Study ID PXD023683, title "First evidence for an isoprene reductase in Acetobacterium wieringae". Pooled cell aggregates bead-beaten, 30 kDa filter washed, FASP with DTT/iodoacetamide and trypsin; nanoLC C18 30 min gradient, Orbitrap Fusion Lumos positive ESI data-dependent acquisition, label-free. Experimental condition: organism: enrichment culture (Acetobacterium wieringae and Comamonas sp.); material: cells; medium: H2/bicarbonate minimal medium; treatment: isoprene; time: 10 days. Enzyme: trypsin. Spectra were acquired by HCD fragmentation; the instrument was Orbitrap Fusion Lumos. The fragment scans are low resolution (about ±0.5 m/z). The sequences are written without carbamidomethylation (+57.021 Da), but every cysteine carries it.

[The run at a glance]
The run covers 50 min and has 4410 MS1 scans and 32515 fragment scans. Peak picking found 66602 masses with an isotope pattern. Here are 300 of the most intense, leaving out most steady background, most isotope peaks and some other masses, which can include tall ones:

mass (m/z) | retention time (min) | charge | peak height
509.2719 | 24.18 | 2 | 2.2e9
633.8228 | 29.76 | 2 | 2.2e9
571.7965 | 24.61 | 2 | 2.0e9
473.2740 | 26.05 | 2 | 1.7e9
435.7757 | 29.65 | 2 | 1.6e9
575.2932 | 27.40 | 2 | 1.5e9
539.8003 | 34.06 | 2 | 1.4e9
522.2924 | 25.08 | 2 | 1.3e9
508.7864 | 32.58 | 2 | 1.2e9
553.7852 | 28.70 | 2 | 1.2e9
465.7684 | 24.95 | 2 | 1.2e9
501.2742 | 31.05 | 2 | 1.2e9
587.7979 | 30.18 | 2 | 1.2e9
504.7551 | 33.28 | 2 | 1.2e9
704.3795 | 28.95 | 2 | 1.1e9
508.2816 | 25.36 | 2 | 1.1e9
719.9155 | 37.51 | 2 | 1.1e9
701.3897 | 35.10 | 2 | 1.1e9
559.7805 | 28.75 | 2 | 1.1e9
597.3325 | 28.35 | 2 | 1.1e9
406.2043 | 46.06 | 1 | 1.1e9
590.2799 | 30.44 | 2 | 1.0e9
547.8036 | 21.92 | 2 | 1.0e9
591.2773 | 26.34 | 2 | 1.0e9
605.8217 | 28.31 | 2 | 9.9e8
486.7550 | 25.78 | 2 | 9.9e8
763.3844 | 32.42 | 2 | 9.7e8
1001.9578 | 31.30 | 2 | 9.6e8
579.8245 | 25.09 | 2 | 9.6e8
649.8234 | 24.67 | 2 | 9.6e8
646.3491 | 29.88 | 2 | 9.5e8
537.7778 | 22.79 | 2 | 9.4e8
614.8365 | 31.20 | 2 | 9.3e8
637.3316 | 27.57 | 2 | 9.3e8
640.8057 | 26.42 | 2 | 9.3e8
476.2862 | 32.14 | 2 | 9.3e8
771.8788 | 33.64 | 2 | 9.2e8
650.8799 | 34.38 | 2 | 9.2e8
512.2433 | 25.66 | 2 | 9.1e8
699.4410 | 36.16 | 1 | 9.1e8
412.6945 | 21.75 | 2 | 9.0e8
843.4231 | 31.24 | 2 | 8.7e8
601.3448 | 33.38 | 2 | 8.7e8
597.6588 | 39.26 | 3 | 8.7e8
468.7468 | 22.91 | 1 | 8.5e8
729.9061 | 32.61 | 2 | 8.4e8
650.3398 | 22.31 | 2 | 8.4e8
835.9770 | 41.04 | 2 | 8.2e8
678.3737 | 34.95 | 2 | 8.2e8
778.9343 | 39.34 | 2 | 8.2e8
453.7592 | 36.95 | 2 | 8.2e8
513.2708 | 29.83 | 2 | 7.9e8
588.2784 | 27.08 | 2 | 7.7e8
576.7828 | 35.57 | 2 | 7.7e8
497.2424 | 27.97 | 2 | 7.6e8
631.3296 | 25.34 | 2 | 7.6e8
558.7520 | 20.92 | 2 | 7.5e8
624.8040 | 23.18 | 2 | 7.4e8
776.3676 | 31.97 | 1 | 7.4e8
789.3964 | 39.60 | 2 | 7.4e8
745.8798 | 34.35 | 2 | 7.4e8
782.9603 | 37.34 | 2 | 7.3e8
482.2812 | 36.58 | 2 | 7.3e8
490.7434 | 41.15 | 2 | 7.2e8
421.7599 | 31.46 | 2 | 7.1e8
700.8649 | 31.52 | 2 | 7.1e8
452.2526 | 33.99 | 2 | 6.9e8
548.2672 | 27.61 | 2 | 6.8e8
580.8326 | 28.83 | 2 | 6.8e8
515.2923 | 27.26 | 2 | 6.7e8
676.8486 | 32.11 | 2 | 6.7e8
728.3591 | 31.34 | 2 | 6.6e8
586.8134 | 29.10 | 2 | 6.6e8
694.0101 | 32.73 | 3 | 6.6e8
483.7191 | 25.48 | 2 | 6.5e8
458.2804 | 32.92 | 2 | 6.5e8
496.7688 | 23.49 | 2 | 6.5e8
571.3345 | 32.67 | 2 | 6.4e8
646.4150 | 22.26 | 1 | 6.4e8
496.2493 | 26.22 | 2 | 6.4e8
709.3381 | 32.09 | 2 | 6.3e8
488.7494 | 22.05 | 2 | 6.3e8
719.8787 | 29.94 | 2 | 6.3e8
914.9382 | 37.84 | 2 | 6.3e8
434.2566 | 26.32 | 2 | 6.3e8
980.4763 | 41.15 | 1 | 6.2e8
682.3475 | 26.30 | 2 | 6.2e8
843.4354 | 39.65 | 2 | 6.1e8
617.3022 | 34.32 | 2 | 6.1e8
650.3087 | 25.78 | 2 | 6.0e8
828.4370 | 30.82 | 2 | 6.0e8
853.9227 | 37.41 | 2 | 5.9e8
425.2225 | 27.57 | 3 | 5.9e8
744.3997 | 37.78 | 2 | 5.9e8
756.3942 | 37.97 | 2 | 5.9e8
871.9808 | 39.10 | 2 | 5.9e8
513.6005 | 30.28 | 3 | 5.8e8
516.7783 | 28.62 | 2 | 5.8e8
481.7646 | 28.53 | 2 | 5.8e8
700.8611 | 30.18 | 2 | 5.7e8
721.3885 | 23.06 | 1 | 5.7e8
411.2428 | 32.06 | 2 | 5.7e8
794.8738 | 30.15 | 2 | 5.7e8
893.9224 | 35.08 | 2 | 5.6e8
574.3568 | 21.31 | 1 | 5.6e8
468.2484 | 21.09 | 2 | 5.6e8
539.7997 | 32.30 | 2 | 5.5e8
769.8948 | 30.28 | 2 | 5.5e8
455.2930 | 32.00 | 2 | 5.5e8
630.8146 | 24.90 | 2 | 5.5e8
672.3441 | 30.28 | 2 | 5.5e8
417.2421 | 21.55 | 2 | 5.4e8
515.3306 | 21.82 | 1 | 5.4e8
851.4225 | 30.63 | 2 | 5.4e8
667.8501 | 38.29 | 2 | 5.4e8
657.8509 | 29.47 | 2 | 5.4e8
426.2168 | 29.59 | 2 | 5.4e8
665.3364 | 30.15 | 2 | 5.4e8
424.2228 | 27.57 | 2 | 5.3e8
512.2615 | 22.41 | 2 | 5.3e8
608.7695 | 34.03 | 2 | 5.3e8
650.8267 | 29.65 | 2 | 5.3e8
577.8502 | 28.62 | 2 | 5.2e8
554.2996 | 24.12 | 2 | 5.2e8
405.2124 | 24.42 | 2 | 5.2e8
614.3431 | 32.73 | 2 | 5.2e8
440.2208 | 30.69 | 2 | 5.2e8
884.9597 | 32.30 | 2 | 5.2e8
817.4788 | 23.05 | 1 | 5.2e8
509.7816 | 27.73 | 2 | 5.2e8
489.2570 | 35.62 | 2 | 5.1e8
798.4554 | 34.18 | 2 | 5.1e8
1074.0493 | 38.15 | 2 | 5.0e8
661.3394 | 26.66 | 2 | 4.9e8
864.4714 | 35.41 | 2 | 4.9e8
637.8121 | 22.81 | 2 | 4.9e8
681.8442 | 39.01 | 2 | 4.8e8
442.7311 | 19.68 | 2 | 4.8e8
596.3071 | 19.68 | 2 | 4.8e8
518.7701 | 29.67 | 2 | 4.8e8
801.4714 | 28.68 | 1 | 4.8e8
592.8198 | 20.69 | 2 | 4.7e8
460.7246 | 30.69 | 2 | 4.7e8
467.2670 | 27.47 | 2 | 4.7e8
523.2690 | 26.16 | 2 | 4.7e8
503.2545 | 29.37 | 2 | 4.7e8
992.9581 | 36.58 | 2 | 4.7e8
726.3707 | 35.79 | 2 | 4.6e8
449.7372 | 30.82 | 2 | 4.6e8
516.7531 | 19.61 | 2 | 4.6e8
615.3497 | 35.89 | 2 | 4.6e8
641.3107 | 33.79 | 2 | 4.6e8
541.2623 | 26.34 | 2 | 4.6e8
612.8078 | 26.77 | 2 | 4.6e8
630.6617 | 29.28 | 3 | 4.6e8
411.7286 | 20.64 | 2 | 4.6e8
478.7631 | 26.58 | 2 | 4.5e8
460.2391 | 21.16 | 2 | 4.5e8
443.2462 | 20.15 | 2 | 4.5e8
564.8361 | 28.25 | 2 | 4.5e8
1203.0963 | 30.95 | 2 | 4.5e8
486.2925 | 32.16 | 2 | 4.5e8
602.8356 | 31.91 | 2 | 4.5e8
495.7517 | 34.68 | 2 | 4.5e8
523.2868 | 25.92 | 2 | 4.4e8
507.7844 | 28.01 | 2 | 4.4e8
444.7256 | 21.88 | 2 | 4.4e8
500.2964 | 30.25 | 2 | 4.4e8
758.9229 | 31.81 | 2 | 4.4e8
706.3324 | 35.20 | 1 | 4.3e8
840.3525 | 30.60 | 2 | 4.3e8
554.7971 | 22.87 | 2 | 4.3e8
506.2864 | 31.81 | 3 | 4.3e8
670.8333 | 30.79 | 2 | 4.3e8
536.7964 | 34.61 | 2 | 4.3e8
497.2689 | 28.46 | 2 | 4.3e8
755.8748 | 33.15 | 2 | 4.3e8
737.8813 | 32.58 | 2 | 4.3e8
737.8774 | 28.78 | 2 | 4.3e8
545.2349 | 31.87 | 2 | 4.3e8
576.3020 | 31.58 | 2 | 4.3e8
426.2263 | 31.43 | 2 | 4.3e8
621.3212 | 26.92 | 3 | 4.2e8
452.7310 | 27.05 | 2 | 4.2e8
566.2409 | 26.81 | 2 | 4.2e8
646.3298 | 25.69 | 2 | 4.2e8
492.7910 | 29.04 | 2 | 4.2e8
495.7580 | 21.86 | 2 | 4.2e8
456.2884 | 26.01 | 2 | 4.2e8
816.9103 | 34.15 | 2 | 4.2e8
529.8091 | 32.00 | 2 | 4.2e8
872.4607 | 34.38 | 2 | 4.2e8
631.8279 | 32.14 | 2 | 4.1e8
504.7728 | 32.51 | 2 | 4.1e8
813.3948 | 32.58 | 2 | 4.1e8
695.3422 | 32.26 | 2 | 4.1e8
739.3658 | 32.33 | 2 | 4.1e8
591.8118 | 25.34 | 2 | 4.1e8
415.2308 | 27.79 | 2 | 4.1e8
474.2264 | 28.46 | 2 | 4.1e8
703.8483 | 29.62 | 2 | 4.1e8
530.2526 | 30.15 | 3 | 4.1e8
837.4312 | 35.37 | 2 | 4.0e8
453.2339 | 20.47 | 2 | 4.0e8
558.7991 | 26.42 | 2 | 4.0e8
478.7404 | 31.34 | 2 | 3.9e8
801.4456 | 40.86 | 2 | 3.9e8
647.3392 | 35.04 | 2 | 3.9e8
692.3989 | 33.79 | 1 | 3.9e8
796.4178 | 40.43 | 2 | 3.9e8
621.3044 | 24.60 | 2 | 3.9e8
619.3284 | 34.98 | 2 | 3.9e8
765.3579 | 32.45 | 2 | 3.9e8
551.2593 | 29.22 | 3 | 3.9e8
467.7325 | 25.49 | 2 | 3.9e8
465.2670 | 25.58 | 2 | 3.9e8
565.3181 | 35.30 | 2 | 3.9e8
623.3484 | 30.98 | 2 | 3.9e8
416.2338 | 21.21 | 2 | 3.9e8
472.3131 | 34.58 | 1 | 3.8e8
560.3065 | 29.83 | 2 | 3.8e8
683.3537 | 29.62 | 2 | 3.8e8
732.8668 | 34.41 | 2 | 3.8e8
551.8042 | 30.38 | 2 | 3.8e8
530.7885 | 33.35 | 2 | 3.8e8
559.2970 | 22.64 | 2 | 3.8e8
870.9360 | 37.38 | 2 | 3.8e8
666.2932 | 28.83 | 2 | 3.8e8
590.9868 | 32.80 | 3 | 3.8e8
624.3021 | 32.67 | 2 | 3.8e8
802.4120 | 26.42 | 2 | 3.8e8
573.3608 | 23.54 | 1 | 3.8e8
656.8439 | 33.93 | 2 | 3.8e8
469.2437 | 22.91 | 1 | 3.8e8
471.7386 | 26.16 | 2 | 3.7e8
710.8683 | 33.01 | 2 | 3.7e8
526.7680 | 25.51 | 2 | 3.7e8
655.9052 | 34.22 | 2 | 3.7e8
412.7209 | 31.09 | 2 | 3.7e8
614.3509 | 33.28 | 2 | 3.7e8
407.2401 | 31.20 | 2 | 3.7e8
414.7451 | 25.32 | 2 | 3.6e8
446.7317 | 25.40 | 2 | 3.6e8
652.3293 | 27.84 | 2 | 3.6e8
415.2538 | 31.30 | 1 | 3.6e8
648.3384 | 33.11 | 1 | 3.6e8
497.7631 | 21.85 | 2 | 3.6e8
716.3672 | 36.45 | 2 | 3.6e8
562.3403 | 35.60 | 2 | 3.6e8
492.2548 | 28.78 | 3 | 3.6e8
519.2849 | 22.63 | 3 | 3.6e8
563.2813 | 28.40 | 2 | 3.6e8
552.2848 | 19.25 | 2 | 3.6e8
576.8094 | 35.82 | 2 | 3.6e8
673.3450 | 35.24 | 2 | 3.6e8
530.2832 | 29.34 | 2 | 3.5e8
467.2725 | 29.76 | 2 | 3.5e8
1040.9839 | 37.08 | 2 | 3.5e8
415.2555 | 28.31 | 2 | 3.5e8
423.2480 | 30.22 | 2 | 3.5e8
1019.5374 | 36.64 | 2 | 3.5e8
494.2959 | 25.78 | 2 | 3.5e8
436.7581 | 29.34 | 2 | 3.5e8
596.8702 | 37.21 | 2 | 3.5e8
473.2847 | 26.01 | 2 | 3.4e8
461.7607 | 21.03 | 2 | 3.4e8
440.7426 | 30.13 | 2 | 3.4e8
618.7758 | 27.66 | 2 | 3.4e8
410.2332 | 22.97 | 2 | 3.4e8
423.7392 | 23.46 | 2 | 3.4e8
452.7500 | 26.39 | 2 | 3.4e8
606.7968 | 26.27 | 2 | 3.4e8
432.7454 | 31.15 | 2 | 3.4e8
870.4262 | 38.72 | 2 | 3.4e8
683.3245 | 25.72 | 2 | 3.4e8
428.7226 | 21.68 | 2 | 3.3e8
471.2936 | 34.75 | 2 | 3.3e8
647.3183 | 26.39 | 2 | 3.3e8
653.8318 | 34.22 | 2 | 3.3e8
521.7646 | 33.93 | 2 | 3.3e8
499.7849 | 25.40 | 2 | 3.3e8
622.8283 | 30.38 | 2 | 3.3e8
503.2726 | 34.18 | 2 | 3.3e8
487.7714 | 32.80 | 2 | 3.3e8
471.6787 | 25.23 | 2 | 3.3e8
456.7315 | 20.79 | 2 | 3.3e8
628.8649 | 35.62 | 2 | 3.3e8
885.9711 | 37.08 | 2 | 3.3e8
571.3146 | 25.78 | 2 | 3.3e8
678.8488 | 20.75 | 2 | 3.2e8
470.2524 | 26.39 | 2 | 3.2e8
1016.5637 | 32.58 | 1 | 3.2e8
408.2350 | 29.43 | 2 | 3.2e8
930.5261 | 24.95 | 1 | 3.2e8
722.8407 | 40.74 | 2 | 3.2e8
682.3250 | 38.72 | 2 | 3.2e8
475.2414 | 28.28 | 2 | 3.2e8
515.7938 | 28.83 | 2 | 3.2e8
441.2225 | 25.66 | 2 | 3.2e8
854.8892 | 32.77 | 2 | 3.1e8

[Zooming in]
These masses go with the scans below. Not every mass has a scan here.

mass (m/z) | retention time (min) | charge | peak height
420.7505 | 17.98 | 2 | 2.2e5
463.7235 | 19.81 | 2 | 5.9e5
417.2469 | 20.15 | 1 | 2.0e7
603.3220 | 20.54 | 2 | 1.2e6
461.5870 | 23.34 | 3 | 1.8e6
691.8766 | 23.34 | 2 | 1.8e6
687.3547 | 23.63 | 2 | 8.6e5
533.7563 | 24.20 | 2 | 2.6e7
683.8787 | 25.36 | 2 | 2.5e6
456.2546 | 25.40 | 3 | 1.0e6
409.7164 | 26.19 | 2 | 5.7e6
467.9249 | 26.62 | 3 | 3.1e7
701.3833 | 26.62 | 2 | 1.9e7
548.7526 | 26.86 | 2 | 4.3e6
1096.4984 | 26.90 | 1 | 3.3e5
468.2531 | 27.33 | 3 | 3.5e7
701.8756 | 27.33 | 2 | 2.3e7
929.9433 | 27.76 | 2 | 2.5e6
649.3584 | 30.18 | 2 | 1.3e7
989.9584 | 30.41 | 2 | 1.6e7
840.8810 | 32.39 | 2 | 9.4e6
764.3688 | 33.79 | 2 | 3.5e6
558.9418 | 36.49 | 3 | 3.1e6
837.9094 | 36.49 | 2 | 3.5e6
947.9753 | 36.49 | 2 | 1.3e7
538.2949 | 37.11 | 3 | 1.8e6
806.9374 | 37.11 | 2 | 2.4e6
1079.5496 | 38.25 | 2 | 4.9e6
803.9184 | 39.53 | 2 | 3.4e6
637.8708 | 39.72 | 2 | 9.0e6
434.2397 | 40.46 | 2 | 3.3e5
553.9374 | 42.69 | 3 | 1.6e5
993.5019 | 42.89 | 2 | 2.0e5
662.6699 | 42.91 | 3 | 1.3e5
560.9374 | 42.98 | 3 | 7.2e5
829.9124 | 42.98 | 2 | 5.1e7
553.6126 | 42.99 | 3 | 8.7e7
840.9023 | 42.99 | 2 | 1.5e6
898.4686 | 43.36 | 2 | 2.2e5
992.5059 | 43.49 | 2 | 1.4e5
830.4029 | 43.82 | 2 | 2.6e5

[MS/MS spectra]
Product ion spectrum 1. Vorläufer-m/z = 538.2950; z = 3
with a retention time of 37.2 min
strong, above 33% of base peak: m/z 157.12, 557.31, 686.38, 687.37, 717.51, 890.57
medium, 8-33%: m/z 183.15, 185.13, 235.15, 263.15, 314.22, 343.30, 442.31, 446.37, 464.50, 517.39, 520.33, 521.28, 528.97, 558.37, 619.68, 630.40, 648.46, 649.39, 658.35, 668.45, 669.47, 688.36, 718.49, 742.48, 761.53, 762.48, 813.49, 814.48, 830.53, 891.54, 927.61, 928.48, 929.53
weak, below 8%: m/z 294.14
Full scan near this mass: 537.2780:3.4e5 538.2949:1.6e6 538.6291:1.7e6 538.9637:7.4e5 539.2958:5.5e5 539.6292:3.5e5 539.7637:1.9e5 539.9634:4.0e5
ID: RGEVDEPISIAWLK (confidence 0.99)
Peak assignments:
446.37  y3+
517.39  y4+
630.40  y5+
717.51  y6+
830.53  y7+
927.61  y8+
464.50  y8++
528.97  y9++
343.30  b3+
442.31  b4+
557.31  b5+
686.38  b6+
658.35  a6+
668.45  b12-H2O++ or b6-H2O+
558.37  b5+ M+1
687.37  b6+ M+1
718.49  y6+ M+1

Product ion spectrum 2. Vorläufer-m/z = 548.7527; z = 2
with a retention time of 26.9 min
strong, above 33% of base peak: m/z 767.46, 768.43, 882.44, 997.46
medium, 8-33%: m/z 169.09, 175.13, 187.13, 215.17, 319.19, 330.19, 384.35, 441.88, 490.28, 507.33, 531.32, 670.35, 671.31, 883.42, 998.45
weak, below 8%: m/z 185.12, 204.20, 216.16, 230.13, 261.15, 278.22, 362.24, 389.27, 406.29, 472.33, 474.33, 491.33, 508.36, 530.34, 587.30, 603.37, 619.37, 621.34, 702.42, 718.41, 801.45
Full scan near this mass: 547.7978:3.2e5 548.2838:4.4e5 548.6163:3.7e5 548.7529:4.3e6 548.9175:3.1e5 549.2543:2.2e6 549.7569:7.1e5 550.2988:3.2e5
ID: VDDPYTQMK (confidence 0.99)
Peak assignments:
278.22  y2+
406.29  y3+
507.33  y4+
670.35  y5+
767.46  y6+
384.35  y6++
882.44  y7+
441.88  y7++
997.46  y8+
215.17  b2+
330.19  b3+
261.15  y2-NH3+
389.27  y3-NH3+
801.45  b7-H2O+
187.13  a2+
490.28  y4-NH3+ or y8-H2O++
508.36  y4+ M+1
671.31  y5+ M+1
768.43  y6+ M+1
883.42  y7+ M+1
998.45  y8+ M+1

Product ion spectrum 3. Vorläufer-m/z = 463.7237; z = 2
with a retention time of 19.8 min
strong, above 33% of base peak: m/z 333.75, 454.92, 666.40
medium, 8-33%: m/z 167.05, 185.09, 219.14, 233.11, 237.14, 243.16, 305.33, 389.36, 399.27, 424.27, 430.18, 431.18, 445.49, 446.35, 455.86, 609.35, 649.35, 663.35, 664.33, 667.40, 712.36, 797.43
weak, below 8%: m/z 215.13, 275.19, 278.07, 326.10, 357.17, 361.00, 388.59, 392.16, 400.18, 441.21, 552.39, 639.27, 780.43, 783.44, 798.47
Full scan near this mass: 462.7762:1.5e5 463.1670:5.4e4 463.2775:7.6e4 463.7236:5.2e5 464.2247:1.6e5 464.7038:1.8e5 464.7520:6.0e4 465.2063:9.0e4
ID: EMGGYNKK (confidence 0.98)
Peak assignments:
275.19  y2+
389.36  y3+
552.39  y4+
609.35  y5+
305.33  y5++
666.40  y6+
333.75  y6++
797.43  y7+
399.27  y7++
649.35  y6-NH3+
243.16  b2-H2O+
357.17  b4-H2O+
233.11  a2+
454.92  parent-H2O++
667.40  y6+ M+1

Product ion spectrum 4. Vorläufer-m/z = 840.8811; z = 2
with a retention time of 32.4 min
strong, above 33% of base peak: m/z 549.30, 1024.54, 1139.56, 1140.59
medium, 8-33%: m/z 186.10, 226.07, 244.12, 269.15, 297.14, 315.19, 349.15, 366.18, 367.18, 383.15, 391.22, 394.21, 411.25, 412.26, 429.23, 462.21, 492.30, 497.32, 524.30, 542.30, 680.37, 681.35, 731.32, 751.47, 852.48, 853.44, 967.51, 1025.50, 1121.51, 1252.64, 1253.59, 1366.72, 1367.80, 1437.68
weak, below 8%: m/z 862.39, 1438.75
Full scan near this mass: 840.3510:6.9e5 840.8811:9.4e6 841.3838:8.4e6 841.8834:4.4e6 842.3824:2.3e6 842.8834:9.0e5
ID: ENANIDGDTAMGTMLK (confidence 0.99)
Peak assignments:
391.22  y3+
492.30  y4+
549.30  y5+
680.37  y6+
751.47  y7+
852.48  y8+
967.51  y9+
1024.54  y10+
1139.56  y11+
1252.64  y12+
1366.72  y13+
1437.68  y14+
244.12  b2+
315.19  b3+
429.23  b4+
542.30  b5+
1121.51  y11-H2O+
226.07  b2-H2O+
297.14  b3-H2O+
411.25  b4-H2O+
524.30  b5-H2O+
681.35  y6+ M+1
853.44  y8+ M+1
1025.50  y10+ M+1
1140.59  y11+ M+1
1253.59  y12+ M+1
1367.80  y13+ M+1
1438.75  y14+ M+1

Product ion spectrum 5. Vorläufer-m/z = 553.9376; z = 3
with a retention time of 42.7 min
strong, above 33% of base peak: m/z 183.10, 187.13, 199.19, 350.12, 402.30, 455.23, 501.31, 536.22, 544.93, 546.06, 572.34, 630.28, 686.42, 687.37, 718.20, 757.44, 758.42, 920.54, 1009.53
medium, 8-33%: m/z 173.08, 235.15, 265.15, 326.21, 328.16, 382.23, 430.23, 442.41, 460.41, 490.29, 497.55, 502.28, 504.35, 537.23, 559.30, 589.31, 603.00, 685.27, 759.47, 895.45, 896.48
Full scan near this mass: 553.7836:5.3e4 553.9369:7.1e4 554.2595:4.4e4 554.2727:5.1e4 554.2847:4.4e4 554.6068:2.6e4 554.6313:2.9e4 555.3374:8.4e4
ID: DN[Deamidated]MVQIAADAAEAAIR (confidence 0.35); or DNMVQ[Deamidated]IAADAAEAAIR (confidence 0.25); or other (confidence 0.40)
These differ only in where the modification sits.
Peak assignments for the leading candidate:
430.23  y4+
559.30  y5+
630.28  y6+
536.22  y11++
589.31  b5+
685.27  b6-NH3+

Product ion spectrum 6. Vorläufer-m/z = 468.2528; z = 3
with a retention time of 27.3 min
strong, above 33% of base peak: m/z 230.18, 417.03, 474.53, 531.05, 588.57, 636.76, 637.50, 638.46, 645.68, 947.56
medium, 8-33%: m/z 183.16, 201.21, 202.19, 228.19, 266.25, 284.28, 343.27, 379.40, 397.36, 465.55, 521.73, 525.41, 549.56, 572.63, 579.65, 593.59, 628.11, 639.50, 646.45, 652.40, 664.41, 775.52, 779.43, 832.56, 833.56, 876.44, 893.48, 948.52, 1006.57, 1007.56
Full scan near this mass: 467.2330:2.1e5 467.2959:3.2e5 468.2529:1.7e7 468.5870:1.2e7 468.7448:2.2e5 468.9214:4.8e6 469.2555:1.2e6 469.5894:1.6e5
ID: INDLN[Deamidated]GHLQIHK (confidence 0.95)
Peak assignments:
284.28  y2+
397.36  y3+
525.41  y4+
638.46  y5+
775.52  y6+
832.56  y7+
417.03  y7++
947.56  y8+
474.53  y8++
531.05  y9++
588.57  y10++
645.68  y11++
228.19  b2+
343.27  b3+
1006.57  b9+
266.25  y2-H2O+
379.40  y3-H2O+ or y6-H2O++
639.50  y5+ M+1
833.56  y7+ M+1
948.52  y8+ M+1
1007.56  b9+ M+1

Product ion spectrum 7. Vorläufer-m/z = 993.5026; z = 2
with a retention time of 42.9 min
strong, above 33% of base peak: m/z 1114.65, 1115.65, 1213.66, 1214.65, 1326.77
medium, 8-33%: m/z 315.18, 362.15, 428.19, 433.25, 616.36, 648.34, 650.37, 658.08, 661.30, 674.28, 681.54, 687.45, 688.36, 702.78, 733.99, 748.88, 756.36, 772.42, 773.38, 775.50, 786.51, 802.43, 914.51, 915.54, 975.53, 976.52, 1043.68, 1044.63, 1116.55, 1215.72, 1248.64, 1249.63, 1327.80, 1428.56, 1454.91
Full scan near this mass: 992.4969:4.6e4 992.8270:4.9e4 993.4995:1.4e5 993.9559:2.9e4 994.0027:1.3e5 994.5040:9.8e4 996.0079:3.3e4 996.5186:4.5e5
ID: VDMDAQLVAENIAAQLER (confidence 0.90)
Peak assignments:
616.36  y5+
687.45  y6+
914.51  y8+
1043.68  y9+
1114.65  y10+
1213.66  y11+
1326.77  y12+
1454.91  y13+
773.38  b7+
756.36  b7-NH3+
433.25  a4+
688.36  y6+ M+1
915.54  y8+ M+1
1044.63  y9+ M+1
1115.65  y10+ M+1
1214.65  y11+ M+1
1327.80  y12+ M+1

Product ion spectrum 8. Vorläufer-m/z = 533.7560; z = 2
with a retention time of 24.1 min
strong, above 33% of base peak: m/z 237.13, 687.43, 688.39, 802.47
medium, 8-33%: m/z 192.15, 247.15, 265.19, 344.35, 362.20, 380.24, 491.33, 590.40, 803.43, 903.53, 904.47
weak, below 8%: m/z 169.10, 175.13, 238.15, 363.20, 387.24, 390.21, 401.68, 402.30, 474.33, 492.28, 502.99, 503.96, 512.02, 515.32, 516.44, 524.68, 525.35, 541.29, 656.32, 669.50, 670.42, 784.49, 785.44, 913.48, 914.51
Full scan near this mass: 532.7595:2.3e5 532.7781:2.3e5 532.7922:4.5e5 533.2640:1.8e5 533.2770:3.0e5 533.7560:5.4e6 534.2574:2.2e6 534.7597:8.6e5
ID: YTDPVTNEK (confidence 0.99)
Peak assignments:
390.21  y3+
491.33  y4+
590.40  y5+
687.43  y6+
344.35  y6++
802.47  y7+
401.68  y7++
903.53  y8+
265.19  b2+
380.24  b3+
474.33  y4-NH3+
669.50  y6-H2O+
670.42  y6-NH3+
784.49  y7-H2O+
247.15  b2-H2O+
362.20  b3-H2O+
237.13  a2+
492.28  y4+ M+1
688.39  y6+ M+1
803.43  y7+ M+1
904.47  y8+ M+1

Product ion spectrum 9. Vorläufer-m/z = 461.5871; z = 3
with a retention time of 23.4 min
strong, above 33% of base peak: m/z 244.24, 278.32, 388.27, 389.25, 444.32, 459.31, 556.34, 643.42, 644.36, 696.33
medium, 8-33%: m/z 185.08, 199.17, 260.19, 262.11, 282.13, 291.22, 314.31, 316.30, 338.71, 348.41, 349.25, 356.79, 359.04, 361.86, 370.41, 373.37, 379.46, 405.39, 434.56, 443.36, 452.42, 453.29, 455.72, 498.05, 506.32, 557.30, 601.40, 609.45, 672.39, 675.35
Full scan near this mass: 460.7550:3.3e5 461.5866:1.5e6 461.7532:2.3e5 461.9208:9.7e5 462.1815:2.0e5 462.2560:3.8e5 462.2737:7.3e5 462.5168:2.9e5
ID: M[Oxidation]KLHTLSPAPGSK (confidence 0.99)
Peak assignments:
291.22  y3+
388.27  y4+
459.31  y5+
556.34  y6+
643.42  y7+
498.05  y10++
314.31  b5++
361.86  b6-H2O++
405.39  b7-H2O++
609.45  b5-H2O+ or y12-H2O++
455.72  parent-H2O+++
557.30  y6+ M+1
644.36  y7+ M+1

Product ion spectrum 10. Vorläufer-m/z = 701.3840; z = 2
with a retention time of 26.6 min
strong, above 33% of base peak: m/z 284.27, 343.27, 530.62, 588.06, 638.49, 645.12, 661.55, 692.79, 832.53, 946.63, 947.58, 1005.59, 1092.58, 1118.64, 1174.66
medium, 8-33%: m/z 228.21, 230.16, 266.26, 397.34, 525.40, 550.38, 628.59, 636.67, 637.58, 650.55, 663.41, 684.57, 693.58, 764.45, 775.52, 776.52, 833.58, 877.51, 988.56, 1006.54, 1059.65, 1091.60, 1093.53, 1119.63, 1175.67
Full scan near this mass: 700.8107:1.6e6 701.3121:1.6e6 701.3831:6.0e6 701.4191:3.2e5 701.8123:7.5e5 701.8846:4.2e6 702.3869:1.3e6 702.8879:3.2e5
Compared with scan 6, the neutral mass is about 0.98 Da lighter. Shared peaks include scan 6's b3+, y2+, y3+, y4+, y5+, y6+, y7+ and y9++.
ID: INDLNGHLQIHK (confidence 0.99)
Peak assignments:
284.27  y2+
397.34  y3+
525.40  y4+
638.49  y5+
775.52  y6+
832.53  y7+
946.63  y8+
1059.65  y9+
530.62  y9++
1174.66  y10+
588.06  y10++
645.12  y11++
228.21  b2+
343.27  b3+
764.45  b7+
877.51  b8+
1005.59  b9+
1118.64  b10+
628.59  b11++
266.26  y2-H2O+
988.56  b9-NH3+
692.79  parent-H2O++
833.58  y7+ M+1
947.58  y8+ M+1
1006.54  b9+ M+1
1119.63  b10+ M+1
1175.67  y10+ M+1

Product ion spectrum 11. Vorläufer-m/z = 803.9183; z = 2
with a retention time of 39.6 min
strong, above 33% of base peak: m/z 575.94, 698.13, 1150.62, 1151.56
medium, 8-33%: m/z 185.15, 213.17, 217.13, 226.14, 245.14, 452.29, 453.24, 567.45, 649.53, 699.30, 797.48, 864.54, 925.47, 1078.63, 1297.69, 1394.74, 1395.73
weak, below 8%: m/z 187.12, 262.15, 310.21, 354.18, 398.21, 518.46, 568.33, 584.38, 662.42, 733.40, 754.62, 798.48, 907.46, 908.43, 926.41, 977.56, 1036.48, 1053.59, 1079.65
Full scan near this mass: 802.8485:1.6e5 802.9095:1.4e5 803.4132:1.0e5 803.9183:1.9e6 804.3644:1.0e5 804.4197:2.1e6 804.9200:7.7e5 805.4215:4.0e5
ID: VLPFPQQVMDASFK (confidence 0.99)
Peak assignments:
452.29  y4+
567.45  y5+
797.48  y7+
925.47  y8+
1053.59  y9+
1150.62  y10+
575.94  y10++
1297.69  y11+
649.53  y11++
1394.74  y12+
698.13  y12++
754.62  y13++
213.17  b2+
310.21  b3+
907.46  y8-H2O+
908.43  y8-NH3+
1036.48  y9-NH3+
518.46  y9-H2O++
185.15  a2+
568.33  y5+ M+1
798.48  y7+ M+1
926.41  y8+ M+1
1151.56  y10+ M+1
1395.73  y12+ M+1

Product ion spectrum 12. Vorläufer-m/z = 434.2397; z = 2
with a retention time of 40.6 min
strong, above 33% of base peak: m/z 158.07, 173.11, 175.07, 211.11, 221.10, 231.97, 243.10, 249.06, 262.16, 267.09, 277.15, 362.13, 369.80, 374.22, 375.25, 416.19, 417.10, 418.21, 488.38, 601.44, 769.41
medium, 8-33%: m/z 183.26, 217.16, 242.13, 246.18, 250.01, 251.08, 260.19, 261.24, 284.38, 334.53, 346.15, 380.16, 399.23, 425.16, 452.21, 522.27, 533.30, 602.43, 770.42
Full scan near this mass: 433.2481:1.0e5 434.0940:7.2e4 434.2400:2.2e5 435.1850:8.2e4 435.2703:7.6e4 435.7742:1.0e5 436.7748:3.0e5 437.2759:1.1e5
ID: no confident match

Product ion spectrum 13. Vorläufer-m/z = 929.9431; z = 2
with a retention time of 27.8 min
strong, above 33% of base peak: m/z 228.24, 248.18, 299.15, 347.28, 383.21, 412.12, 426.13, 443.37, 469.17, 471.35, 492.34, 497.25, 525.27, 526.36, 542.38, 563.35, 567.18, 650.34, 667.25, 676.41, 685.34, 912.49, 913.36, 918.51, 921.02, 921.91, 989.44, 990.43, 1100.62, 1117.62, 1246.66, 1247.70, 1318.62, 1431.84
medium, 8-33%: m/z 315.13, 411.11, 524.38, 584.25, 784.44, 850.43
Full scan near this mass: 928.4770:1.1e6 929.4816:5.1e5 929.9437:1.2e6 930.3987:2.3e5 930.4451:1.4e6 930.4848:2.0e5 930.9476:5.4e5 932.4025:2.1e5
ID: LNAENAEQANQLAEDTK (confidence 0.99)
Peak assignments:
248.18  y2+
492.34  y4+
563.35  y5+
676.41  y6+
918.51  y8+
989.44  y9+
1117.62  y10+
1246.66  y11+
1431.84  y13+
228.24  b2+
299.15  b3+
542.38  b5+
411.11  b4-NH3+
524.38  b5-H2O+
525.27  b5-NH3+
921.02  parent-H2O++
990.43  y9+ M+1
1247.70  y11+ M+1

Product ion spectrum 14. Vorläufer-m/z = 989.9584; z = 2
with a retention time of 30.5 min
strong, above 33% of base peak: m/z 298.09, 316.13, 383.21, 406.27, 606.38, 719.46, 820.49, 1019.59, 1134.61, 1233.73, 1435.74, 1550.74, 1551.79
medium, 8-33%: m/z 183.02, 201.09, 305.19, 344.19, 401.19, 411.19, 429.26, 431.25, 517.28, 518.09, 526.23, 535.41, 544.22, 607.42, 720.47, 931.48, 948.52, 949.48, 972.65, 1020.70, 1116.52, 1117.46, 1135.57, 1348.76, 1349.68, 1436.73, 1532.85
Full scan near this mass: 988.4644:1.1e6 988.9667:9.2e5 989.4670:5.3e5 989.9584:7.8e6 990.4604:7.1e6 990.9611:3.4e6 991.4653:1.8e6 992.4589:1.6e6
ID: EADIDSDVDAQTIAETGTK (confidence 0.99)
Peak assignments:
305.19  y3+
406.27  y4+
535.41  y5+
606.38  y6+
719.46  y7+
820.49  y8+
948.52  y9+
1019.59  y10+
1134.61  y11+
1233.73  y12+
1348.76  y13+
1435.74  y14+
1550.74  y15+
201.09  b2+
316.13  b3+
429.26  b4+
544.22  b5+
517.28  y5-H2O+
931.48  y9-NH3+
1116.52  y11-H2O+
183.02  b2-H2O+
298.09  b3-H2O+
411.19  b4-H2O+
526.23  b5-H2O+
401.19  a4+
607.42  y6+ M+1
720.47  y7+ M+1
949.48  y9+ M+1
1020.70  y10+ M+1
1117.46  y11-H2O+ M+1
1135.57  y11+ M+1
1349.68  y13+ M+1
1436.73  y14+ M+1
1551.79  y15+ M+1

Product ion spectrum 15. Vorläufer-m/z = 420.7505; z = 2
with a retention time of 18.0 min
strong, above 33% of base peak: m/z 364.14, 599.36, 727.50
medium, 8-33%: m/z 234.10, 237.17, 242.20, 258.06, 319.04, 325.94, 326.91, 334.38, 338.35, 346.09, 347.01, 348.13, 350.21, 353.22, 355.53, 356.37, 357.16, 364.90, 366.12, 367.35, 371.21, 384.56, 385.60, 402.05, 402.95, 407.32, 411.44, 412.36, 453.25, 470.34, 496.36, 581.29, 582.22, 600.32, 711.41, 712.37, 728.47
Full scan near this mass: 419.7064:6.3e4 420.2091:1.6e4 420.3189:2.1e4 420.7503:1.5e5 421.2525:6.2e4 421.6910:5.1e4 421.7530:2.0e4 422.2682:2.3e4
ID: LKEVHSK (confidence 0.95)
Peak assignments:
234.10  y2+
599.36  y5+
727.50  y6+
364.14  y6++
242.20  b2+
353.22  b3-H2O+ or y3-H2O+
371.21  y3+ or b3+
453.25  b4-NH3+ or y4-NH3+
470.34  y4+ or b4+
600.32  y5+ M+1
728.47  y6+ M+1

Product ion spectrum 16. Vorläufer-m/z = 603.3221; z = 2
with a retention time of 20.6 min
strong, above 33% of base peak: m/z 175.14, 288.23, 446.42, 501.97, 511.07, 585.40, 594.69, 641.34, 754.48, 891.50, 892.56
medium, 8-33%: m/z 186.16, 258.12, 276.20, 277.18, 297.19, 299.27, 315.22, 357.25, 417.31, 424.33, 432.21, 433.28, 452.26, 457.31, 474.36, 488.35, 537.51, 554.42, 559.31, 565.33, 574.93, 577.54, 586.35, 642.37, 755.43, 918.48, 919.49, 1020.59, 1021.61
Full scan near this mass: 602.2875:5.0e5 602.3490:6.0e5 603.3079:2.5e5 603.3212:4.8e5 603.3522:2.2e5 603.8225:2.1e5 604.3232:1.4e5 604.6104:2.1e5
ID: GKEHLSHEIR (confidence 0.99)
Peak assignments:
175.14  y1+
288.23  y2+
417.31  y3+
554.42  y4+
641.34  y5+
754.48  y6+
891.50  y7+
446.42  y7++
1020.59  y8+
511.07  y8++
574.93  y9++
186.16  b2+
315.22  b3+
452.26  b4+
565.33  b5+
918.48  b8+
297.19  b3-H2O+
424.33  a4+
594.69  parent-H2O++
642.37  y5+ M+1
755.43  y6+ M+1
892.56  y7+ M+1
919.49  b8+ M+1
1021.61  y8+ M+1

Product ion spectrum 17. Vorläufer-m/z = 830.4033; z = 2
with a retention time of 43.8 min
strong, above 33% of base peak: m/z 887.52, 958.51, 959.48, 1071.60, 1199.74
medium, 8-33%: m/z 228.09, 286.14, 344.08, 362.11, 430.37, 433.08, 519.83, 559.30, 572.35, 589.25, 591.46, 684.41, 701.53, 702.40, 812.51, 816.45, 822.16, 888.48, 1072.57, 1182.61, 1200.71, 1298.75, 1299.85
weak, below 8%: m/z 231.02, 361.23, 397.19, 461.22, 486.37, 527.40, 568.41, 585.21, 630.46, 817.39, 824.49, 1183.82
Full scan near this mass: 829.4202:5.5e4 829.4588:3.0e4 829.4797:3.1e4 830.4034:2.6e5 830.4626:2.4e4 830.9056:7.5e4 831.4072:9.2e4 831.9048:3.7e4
ID: DN[Deamidated]MVQIAADAAEAAIR (confidence 0.95)
Peak assignments:
430.37  y4+
559.30  y5+
630.46  y6+
701.53  y7+
816.45  y8+
887.52  y9+
958.51  y10+
1071.60  y11+
1199.74  y12+
1298.75  y13+
231.02  b2+
362.11  b3+
461.22  b4+
589.25  b5+
702.40  b6+
527.40  y11-H2O++
1182.61  y12-NH3+
591.46  y12-H2O++
344.08  b3-H2O+
572.35  b5-NH3+
684.41  y7-NH3+ or b6-H2O+
817.39  y8+ M+1
888.48  y9+ M+1
1072.57  y11+ M+1
1200.71  y12+ M+1
1299.85  y13+ M+1

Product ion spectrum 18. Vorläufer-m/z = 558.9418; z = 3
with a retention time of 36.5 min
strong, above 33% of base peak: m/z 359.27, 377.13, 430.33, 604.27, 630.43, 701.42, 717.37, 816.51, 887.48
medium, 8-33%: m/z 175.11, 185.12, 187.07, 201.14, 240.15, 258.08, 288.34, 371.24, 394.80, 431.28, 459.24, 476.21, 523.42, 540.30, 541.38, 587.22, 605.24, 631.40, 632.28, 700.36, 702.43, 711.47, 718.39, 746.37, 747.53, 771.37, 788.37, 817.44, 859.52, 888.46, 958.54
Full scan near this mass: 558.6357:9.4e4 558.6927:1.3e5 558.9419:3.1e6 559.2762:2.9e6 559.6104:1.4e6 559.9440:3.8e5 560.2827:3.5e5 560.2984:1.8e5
Against scan 17, the neutral mass is about 15.01 Da heavier. The peaks in common include scan 17's y4+, y6+, y7+, y8+, y9+ and y10+. Moved by the same mass: scan 17's b3+ to 377.13, b4+ to 476.21, b5+ to 604.27, b6+ to 717.37.
ID: DNM[Oxidation]VQIAADAAEAAIR (confidence 0.99)
Peak assignments:
175.11  y1+
288.34  y2+
359.27  y3+
430.33  y4+
630.43  y6+
701.42  y7+
816.51  y8+
887.48  y9+
958.54  y10+
377.13  b3+
476.21  b4+
604.27  b5+
717.37  b6+
788.37  b7+
394.80  b7++
859.52  b8+
523.42  b10++
541.38  y5-H2O+
459.24  b4-NH3+
587.22  b5-NH3+
700.36  b6-NH3+
771.37  b7-NH3+ or y15-H2O++
431.28  y4+ M+1
605.24  b5+ M+1
631.40  y6+ M+1
702.43  y7+ M+1
718.39  b6+ M+1
817.44  y8+ M+1
888.46  y9+ M+1

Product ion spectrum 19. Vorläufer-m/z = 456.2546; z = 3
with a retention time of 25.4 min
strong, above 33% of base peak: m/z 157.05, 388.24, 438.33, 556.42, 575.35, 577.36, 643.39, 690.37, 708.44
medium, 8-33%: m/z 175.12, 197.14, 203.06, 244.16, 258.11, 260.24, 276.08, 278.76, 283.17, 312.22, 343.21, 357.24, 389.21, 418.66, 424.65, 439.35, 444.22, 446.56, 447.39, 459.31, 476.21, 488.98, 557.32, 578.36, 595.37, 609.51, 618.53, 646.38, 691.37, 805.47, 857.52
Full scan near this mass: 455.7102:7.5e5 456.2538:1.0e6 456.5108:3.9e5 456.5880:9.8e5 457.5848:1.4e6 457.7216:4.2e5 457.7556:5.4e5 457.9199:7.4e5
Against scan 9, the neutral mass is about 16.00 Da lighter. The peaks in common include scan 9's y4+, y5+, y6+ and y7+.
ID: MKLHTLSPAPGSK (confidence 0.99)
Peak assignments:
388.24  y4+
459.31  y5+
556.42  y6+
278.76  y6++
643.39  y7+
857.52  y9+
618.53  y12++
260.24  b2+
488.98  y10-H2O++
609.51  y12-H2O++
389.21  y4+ M+1
557.32  y6+ M+1

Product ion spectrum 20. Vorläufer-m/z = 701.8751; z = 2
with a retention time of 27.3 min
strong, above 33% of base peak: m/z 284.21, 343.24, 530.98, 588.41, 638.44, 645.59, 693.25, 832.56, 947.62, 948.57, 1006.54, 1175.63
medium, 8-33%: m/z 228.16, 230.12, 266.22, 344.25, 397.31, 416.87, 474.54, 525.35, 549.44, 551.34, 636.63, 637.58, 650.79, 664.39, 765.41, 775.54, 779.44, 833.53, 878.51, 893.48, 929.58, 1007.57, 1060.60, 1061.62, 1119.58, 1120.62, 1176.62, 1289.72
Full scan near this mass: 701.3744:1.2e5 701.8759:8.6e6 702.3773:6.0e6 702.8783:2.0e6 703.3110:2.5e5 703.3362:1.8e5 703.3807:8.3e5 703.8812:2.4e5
The same neutral mass as scan 6, in a different charge state and at about the same time. The peaks in common include that scan's y6+, y7+, y7++, y8+, y8++, y9++, y10++ and y11++.
ID: INDLN[Deamidated]GHLQIHK (confidence 0.98)
Peak assignments:
284.21  y2+
397.31  y3+
525.35  y4+
638.44  y5+
775.54  y6+
832.56  y7+
416.87  y7++
947.62  y8+
474.54  y8++
1060.60  y9+
530.98  y9++
1175.63  y10+
588.41  y10++
1289.72  y11+
645.59  y11++
228.16  b2+
343.24  b3+
765.41  b7+
878.51  b8+
1006.54  b9+
1119.58  b10+
266.22  y2-H2O+
693.25  parent-H2O++
833.53  y7+ M+1
948.57  y8+ M+1
1007.57  b9+ M+1
1061.62  y9+ M+1
1120.62  b10+ M+1
1176.62  y10+ M+1

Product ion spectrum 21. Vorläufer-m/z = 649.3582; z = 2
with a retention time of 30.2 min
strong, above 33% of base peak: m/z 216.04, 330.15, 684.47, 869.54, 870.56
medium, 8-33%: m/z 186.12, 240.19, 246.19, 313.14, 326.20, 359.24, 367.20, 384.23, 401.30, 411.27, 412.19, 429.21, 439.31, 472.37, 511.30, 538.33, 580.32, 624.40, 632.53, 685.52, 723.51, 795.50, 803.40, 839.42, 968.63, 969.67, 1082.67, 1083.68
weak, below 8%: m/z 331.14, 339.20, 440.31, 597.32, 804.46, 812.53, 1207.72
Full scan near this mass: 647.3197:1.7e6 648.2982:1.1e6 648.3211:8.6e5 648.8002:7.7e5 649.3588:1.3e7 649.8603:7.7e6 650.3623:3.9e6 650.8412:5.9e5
ID: TNNVGQPDLIVK (confidence 0.99)
Peak assignments:
246.19  y2+
359.24  y3+
472.37  y4+
684.47  y6+
812.53  y7+
869.54  y8+
968.63  y9+
1082.67  y10+
216.04  b2+
330.15  b3+
429.21  b4+
795.50  y7-NH3+
313.14  b3-NH3+
411.27  b4-H2O+
597.32  b6-NH3+
401.30  a4+
685.52  y6+ M+1
870.56  y8+ M+1
969.67  y9+ M+1
1083.68  y10+ M+1

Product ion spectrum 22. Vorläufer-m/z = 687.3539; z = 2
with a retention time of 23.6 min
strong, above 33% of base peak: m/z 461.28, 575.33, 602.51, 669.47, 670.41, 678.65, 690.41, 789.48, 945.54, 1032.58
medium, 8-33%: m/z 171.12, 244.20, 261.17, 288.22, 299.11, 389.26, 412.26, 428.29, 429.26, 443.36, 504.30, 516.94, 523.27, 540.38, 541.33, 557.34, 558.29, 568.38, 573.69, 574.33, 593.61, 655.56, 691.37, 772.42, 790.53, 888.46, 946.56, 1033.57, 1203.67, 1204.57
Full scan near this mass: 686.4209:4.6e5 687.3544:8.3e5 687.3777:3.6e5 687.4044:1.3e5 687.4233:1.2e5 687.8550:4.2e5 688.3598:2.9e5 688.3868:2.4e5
ID: GLGNSGVVDADKNK (confidence 0.99)
Peak assignments:
261.17  y2+
389.26  y3+
504.30  y4+
575.33  y5+
690.41  y6+
789.48  y7+
888.46  y8+
945.54  y9+
1032.58  y10+
516.94  y10++
1203.67  y12+
602.51  y12++
171.12  b2+
429.26  b5+
244.20  y2-NH3+
772.42  y7-NH3+
412.26  b5-NH3+
568.38  b7-NH3+
678.65  parent-H2O++
691.37  y6+ M+1
790.53  y7+ M+1
946.56  y9+ M+1
1033.57  y10+ M+1
1204.57  y12+ M+1

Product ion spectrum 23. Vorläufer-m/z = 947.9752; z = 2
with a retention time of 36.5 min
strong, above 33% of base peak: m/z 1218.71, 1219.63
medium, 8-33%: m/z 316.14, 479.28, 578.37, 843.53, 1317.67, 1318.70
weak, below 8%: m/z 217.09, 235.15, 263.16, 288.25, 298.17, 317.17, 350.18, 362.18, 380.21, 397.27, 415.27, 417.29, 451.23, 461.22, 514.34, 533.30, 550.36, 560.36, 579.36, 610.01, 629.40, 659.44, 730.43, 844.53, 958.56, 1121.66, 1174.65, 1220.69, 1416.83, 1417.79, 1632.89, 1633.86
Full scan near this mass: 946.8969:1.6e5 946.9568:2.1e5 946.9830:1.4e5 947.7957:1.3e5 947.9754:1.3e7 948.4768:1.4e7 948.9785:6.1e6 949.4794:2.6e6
ID: VYSEVVPYDITPDEIR (confidence 0.99)
Peak assignments:
288.25  y2+
417.29  y3+
629.40  y5+
730.43  y6+
843.53  y7+
958.56  y8+
1121.66  y9+
1218.71  y10+
610.01  y10++
1317.67  y11+
1416.83  y12+
1632.89  y14+
263.16  b2+
350.18  b3+
479.28  b4+
578.37  b5+
514.34  y4-H2O+
461.22  b4-H2O+
560.36  b5-H2O+
235.15  a2+
451.23  a4+
550.36  a5+
579.36  b5+ M+1
844.53  y7+ M+1
1219.63  y10+ M+1
1318.70  y11+ M+1
1417.79  y12+ M+1
1633.86  y14+ M+1

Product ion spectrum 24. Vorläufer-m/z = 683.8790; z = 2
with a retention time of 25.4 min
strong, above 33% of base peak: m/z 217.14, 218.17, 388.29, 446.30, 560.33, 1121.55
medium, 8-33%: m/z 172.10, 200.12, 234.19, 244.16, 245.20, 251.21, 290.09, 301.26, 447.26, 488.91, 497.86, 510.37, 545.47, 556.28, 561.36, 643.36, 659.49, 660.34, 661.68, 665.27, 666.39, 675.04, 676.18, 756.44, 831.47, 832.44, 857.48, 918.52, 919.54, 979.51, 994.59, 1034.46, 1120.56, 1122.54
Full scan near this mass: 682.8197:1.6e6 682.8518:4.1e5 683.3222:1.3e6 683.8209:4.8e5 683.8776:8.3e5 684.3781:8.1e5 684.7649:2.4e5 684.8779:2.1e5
The same neutral mass as scan 19, in a different charge state and at about the same time. The peaks in common include that scan's y4+, y6+, y7+ and y9+.
ID: MKLHTLSPAPGSK (confidence 0.98)
Peak assignments:
234.19  y2+
388.29  y4+
556.28  y6+
643.36  y7+
756.44  y8+
857.48  y9+
994.59  y10+
497.86  y10++
510.37  b4+
979.51  b9+
217.14  y2-NH3+
675.04  parent-H2O++

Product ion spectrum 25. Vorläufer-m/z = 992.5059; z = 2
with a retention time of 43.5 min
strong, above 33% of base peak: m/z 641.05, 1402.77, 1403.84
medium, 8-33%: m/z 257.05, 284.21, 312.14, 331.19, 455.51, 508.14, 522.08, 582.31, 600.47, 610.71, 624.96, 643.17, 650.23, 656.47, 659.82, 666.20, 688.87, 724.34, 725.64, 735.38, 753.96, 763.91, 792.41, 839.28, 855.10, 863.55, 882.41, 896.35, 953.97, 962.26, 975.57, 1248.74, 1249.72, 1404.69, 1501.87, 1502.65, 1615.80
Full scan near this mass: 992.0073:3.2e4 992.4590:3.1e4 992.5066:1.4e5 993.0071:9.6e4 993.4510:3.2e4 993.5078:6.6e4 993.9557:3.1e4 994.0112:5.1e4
ID: AQGLLVPDDLVVDMVEDR (confidence 0.65); or other (confidence 0.35)
Peak assignments:
863.55  y7+
962.26  y8+
1402.77  y12+
1501.87  y13+
257.05  b3+
582.31  b6+
1403.84  y12+ M+1

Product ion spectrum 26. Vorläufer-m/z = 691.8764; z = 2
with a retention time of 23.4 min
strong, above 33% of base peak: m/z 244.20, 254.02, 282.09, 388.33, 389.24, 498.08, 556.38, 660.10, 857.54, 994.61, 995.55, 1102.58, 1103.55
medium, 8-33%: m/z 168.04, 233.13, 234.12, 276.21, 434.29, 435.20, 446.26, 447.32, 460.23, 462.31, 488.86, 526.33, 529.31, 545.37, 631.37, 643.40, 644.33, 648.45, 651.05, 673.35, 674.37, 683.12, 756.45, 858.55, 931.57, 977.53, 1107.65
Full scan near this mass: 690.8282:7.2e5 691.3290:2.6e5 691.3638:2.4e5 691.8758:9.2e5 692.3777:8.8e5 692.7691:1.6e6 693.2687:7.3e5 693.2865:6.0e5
Same neutral mass as scan 9, in a different charge state and at about the same time. Recurring here: scan 9's y4+, y6+, y7+ and y10++.
ID: M[Oxidation]KLHTLSPAPGSK (confidence 0.99)
Peak assignments:
234.12  y2+
388.33  y4+
556.38  y6+
643.40  y7+
756.45  y8+
857.54  y9+
994.61  y10+
498.08  y10++
1107.65  y11+
276.21  b2+
526.33  b4+
995.55  b9+
488.86  y10-H2O++
545.37  y11-H2O++
977.53  y10-NH3+ or b9-H2O+
683.12  parent-H2O++
858.55  y9+ M+1

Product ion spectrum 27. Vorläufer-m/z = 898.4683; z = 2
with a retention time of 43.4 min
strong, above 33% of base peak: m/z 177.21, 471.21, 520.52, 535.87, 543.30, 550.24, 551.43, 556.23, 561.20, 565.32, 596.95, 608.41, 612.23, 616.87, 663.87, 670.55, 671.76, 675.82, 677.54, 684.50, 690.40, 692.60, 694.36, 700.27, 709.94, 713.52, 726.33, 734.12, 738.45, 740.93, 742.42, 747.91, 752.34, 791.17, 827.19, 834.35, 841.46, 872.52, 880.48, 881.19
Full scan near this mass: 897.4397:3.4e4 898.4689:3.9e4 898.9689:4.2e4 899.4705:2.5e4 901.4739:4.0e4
ID: no reliable match

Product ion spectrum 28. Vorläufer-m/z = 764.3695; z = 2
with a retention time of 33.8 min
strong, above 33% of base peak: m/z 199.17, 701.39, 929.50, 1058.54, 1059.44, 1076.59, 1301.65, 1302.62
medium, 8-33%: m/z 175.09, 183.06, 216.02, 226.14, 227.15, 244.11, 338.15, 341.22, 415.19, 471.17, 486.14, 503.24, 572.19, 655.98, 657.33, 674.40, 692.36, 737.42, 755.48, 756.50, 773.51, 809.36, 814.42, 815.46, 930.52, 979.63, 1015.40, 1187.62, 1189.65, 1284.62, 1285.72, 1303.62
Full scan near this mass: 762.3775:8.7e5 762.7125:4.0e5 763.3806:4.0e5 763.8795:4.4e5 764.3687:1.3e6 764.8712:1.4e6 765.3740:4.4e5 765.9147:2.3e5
ID: IINEEDIEAYYR (confidence 0.99)
Peak assignments:
175.09  y1+
338.15  y2+
572.19  y4+
701.39  y5+
814.42  y6+
929.50  y7+
1058.54  y8+
1187.62  y9+
1301.65  y10+
227.15  b2+
341.22  b3+
809.36  b7-H2O+
199.17  a2+
755.48  parent-H2O++
930.52  y7+ M+1
1059.44  y8+ M+1
1302.62  y10+ M+1

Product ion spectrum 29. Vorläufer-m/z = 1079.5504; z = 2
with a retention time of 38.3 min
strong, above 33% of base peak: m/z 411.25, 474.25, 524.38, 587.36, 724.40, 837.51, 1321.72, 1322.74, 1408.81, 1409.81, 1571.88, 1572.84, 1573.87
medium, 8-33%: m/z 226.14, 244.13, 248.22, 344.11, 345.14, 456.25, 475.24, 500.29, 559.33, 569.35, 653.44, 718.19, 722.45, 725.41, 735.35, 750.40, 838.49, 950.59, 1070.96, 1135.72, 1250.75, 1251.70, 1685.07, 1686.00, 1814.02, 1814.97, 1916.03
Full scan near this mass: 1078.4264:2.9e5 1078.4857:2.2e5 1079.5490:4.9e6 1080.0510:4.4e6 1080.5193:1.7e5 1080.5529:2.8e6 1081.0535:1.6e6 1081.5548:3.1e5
ID: DKTEIYSADNALIAELYTK (confidence 0.99)
Peak assignments:
248.22  y2+
411.25  y3+
524.38  y4+
653.44  y5+
724.40  y6+
950.59  y8+
1135.72  y10+
1250.75  y11+
1321.72  y12+
1408.81  y13+
1571.88  y14+
1685.07  y15+
1814.02  y16+
244.13  b2+
345.14  b3+
474.25  b4+
587.36  b5+
750.40  b6+
718.19  b13++
226.14  b2-H2O+
456.25  b4-H2O+
569.35  b5-H2O+
559.33  a5+
722.45  a6+
837.51  y7+ or b7+
475.24  b4+ M+1
725.41  y6+ M+1
1251.70  y11+ M+1
1322.74  y12+ M+1
1409.81  y13+ M+1
1572.84  y14+ M+1
1686.00  y15+ M+1
1814.97  y16+ M+1

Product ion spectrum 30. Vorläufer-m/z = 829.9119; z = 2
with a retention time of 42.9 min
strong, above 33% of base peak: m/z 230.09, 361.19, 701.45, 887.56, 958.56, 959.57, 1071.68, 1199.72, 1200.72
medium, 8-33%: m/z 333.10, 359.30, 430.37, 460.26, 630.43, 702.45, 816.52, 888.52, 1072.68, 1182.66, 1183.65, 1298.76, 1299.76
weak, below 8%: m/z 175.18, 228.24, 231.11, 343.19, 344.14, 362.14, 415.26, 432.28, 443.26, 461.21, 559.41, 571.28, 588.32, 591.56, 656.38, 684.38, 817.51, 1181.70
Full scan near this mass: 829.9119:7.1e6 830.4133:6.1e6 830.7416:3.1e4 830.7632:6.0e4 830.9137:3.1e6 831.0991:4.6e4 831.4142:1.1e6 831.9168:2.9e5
Compared with scan 17, this peptide measures about 0.98 Da lighter. Shared peaks include scan 17's y6+, y7+, y8+, y9+, y10+, y11+, y12+ and y13+.
ID: DNMVQIAADAAEAAIR (confidence 0.99)
Peak assignments:
175.18  y1+
359.30  y3+
430.37  y4+
559.41  y5+
630.43  y6+
701.45  y7+
816.52  y8+
887.56  y9+
958.56  y10+
1071.68  y11+
1199.72  y12+
1298.76  y13+
230.09  b2+
361.19  b3+
460.26  b4+
588.32  b5+
1181.70  y12-H2O+
1182.66  y12-NH3+
591.56  y12-H2O++
343.19  b3-H2O+
344.14  b3-NH3+
443.26  b4-NH3+
571.28  b5-NH3+
684.38  b6-NH3+
333.10  a3+
432.28  a4+
362.14  b3+ M+1
461.21  b4+ M+1
702.45  y7+ M+1
817.51  y8+ M+1
888.52  y9+ M+1
959.57  y10+ M+1
1072.68  y11+ M+1
1183.65  y12-NH3+ M+1
1200.72  y12+ M+1
1299.76  y13+ M+1

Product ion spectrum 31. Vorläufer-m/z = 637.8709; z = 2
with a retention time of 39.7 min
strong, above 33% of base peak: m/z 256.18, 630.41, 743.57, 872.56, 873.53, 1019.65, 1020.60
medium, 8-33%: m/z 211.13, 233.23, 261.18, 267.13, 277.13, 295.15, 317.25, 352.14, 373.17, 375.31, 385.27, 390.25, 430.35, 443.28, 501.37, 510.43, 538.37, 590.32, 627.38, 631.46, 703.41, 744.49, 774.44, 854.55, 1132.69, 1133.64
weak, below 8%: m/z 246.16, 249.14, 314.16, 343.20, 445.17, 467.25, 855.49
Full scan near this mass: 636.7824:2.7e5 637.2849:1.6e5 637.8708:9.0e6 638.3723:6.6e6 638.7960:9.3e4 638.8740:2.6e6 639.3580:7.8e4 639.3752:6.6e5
ID: AALFEIEAIAVK (confidence 0.99)
Peak assignments:
246.16  y2+
317.25  y3+
430.35  y4+
501.37  y5+
630.41  y6+
743.57  y7+
872.56  y8+
1019.65  y9+
510.43  y9++
1132.69  y10+
256.18  b3+
774.44  b7+
854.55  y8-H2O+
385.27  b4-H2O+
627.38  b6-H2O+
375.31  a4+
631.46  y6+ M+1
744.49  y7+ M+1
873.53  y8+ M+1
1020.60  y9+ M+1
1133.64  y10+ M+1

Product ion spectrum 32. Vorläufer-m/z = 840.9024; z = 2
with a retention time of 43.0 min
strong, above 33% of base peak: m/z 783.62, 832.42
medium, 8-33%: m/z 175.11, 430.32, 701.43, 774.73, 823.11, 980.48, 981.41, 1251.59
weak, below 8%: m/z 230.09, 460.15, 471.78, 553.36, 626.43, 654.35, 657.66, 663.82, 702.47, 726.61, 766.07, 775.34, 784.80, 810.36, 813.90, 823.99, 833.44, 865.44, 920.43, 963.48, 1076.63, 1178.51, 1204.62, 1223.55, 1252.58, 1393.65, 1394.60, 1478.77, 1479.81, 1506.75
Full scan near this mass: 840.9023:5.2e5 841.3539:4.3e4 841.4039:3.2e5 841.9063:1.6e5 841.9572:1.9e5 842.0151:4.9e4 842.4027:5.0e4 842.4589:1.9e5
Against scan 30, this peptide measures about 21.98 Da heavier. The peaks in common include that scan's b2+, b4+, y1+ and y4+.
ID: DNMVQIAADAAEAAIR with a sodium ion in place of a proton (+21.982 Da) (unlocalised) (confidence 0.90)
Peak assignments:
175.11  y1+
430.32  y4+
726.61  y14++
783.62  y15++
230.09  b2+
460.15  b4+
1251.59  b12+
1393.65  b14+
1506.75  b15+
1076.63  y11-NH3+
1204.62  y12-NH3+
774.73  y15-H2O++
1223.55  a12+
1478.77  a15+
701.43  y7+ or b6+
980.48  y10+ or b9+
1252.58  b12+ M+1
1394.60  b14+ M+1

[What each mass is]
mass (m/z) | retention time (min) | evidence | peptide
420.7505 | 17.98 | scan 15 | LKEVHSK
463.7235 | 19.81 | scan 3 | EMGGYNKK
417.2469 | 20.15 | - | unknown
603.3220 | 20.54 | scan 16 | GKEHLSHEIR
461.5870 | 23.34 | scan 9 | M[Oxidation]KLHTLSPAPGSK
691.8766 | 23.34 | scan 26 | M[Oxidation]KLHTLSPAPGSK
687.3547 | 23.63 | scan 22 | GLGNSGVVDADKNK
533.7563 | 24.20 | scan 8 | YTDPVTNEK
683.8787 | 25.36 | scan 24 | MKLHTLSPAPGSK
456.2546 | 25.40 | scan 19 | MKLHTLSPAPGSK
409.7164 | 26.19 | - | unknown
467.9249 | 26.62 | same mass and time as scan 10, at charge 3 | INDLNGHLQIHK
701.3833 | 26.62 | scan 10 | INDLNGHLQIHK
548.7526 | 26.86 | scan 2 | VDDPYTQMK
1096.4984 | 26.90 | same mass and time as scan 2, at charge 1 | VDDPYTQMK
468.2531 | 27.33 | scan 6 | INDLN[Deamidated]GHLQIHK
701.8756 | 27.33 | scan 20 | INDLN[Deamidated]GHLQIHK
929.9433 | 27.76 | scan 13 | LNAENAEQANQLAEDTK
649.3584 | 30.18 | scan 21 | TNNVGQPDLIVK
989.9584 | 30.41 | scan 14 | EADIDSDVDAQTIAETGTK
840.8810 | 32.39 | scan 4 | ENANIDGDTAMGTMLK
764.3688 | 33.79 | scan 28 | IINEEDIEAYYR
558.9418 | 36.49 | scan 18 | DNM[Oxidation]VQIAADAAEAAIR
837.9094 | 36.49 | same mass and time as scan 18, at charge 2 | DNM[Oxidation]VQIAADAAEAAIR
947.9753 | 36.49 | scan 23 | VYSEVVPYDITPDEIR
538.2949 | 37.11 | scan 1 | RGEVDEPISIAWLK
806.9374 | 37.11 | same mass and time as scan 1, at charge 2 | RGEVDEPISIAWLK
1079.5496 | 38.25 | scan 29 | DKTEIYSADNALIAELYTK
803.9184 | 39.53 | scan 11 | VLPFPQQVMDASFK
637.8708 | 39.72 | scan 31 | AALFEIEAIAVK
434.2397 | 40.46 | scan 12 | unknown
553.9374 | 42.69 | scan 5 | DN[Deamidated]MVQIAADAAEAAIR (only a guess)
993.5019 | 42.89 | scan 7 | VDMDAQLVAENIAAQLER
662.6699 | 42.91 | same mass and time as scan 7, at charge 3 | VDMDAQLVAENIAAQLER
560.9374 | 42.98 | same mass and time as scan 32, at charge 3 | DNMVQIAADAAEAAIR with a sodium ion in place of a proton (+21.982 Da); the site is not settled
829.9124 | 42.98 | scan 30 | DNMVQIAADAAEAAIR
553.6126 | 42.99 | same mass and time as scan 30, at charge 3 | DNMVQIAADAAEAAIR
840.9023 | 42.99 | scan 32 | DNMVQIAADAAEAAIR, carrying a sodium ion in place of a proton (+21.982 Da) at an undetermined site
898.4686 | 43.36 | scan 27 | unknown
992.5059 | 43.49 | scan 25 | AQGLLVPDDLVVDMVEDR (uncertain)
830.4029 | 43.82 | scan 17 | DN[Deamidated]MVQIAADAAEAAIR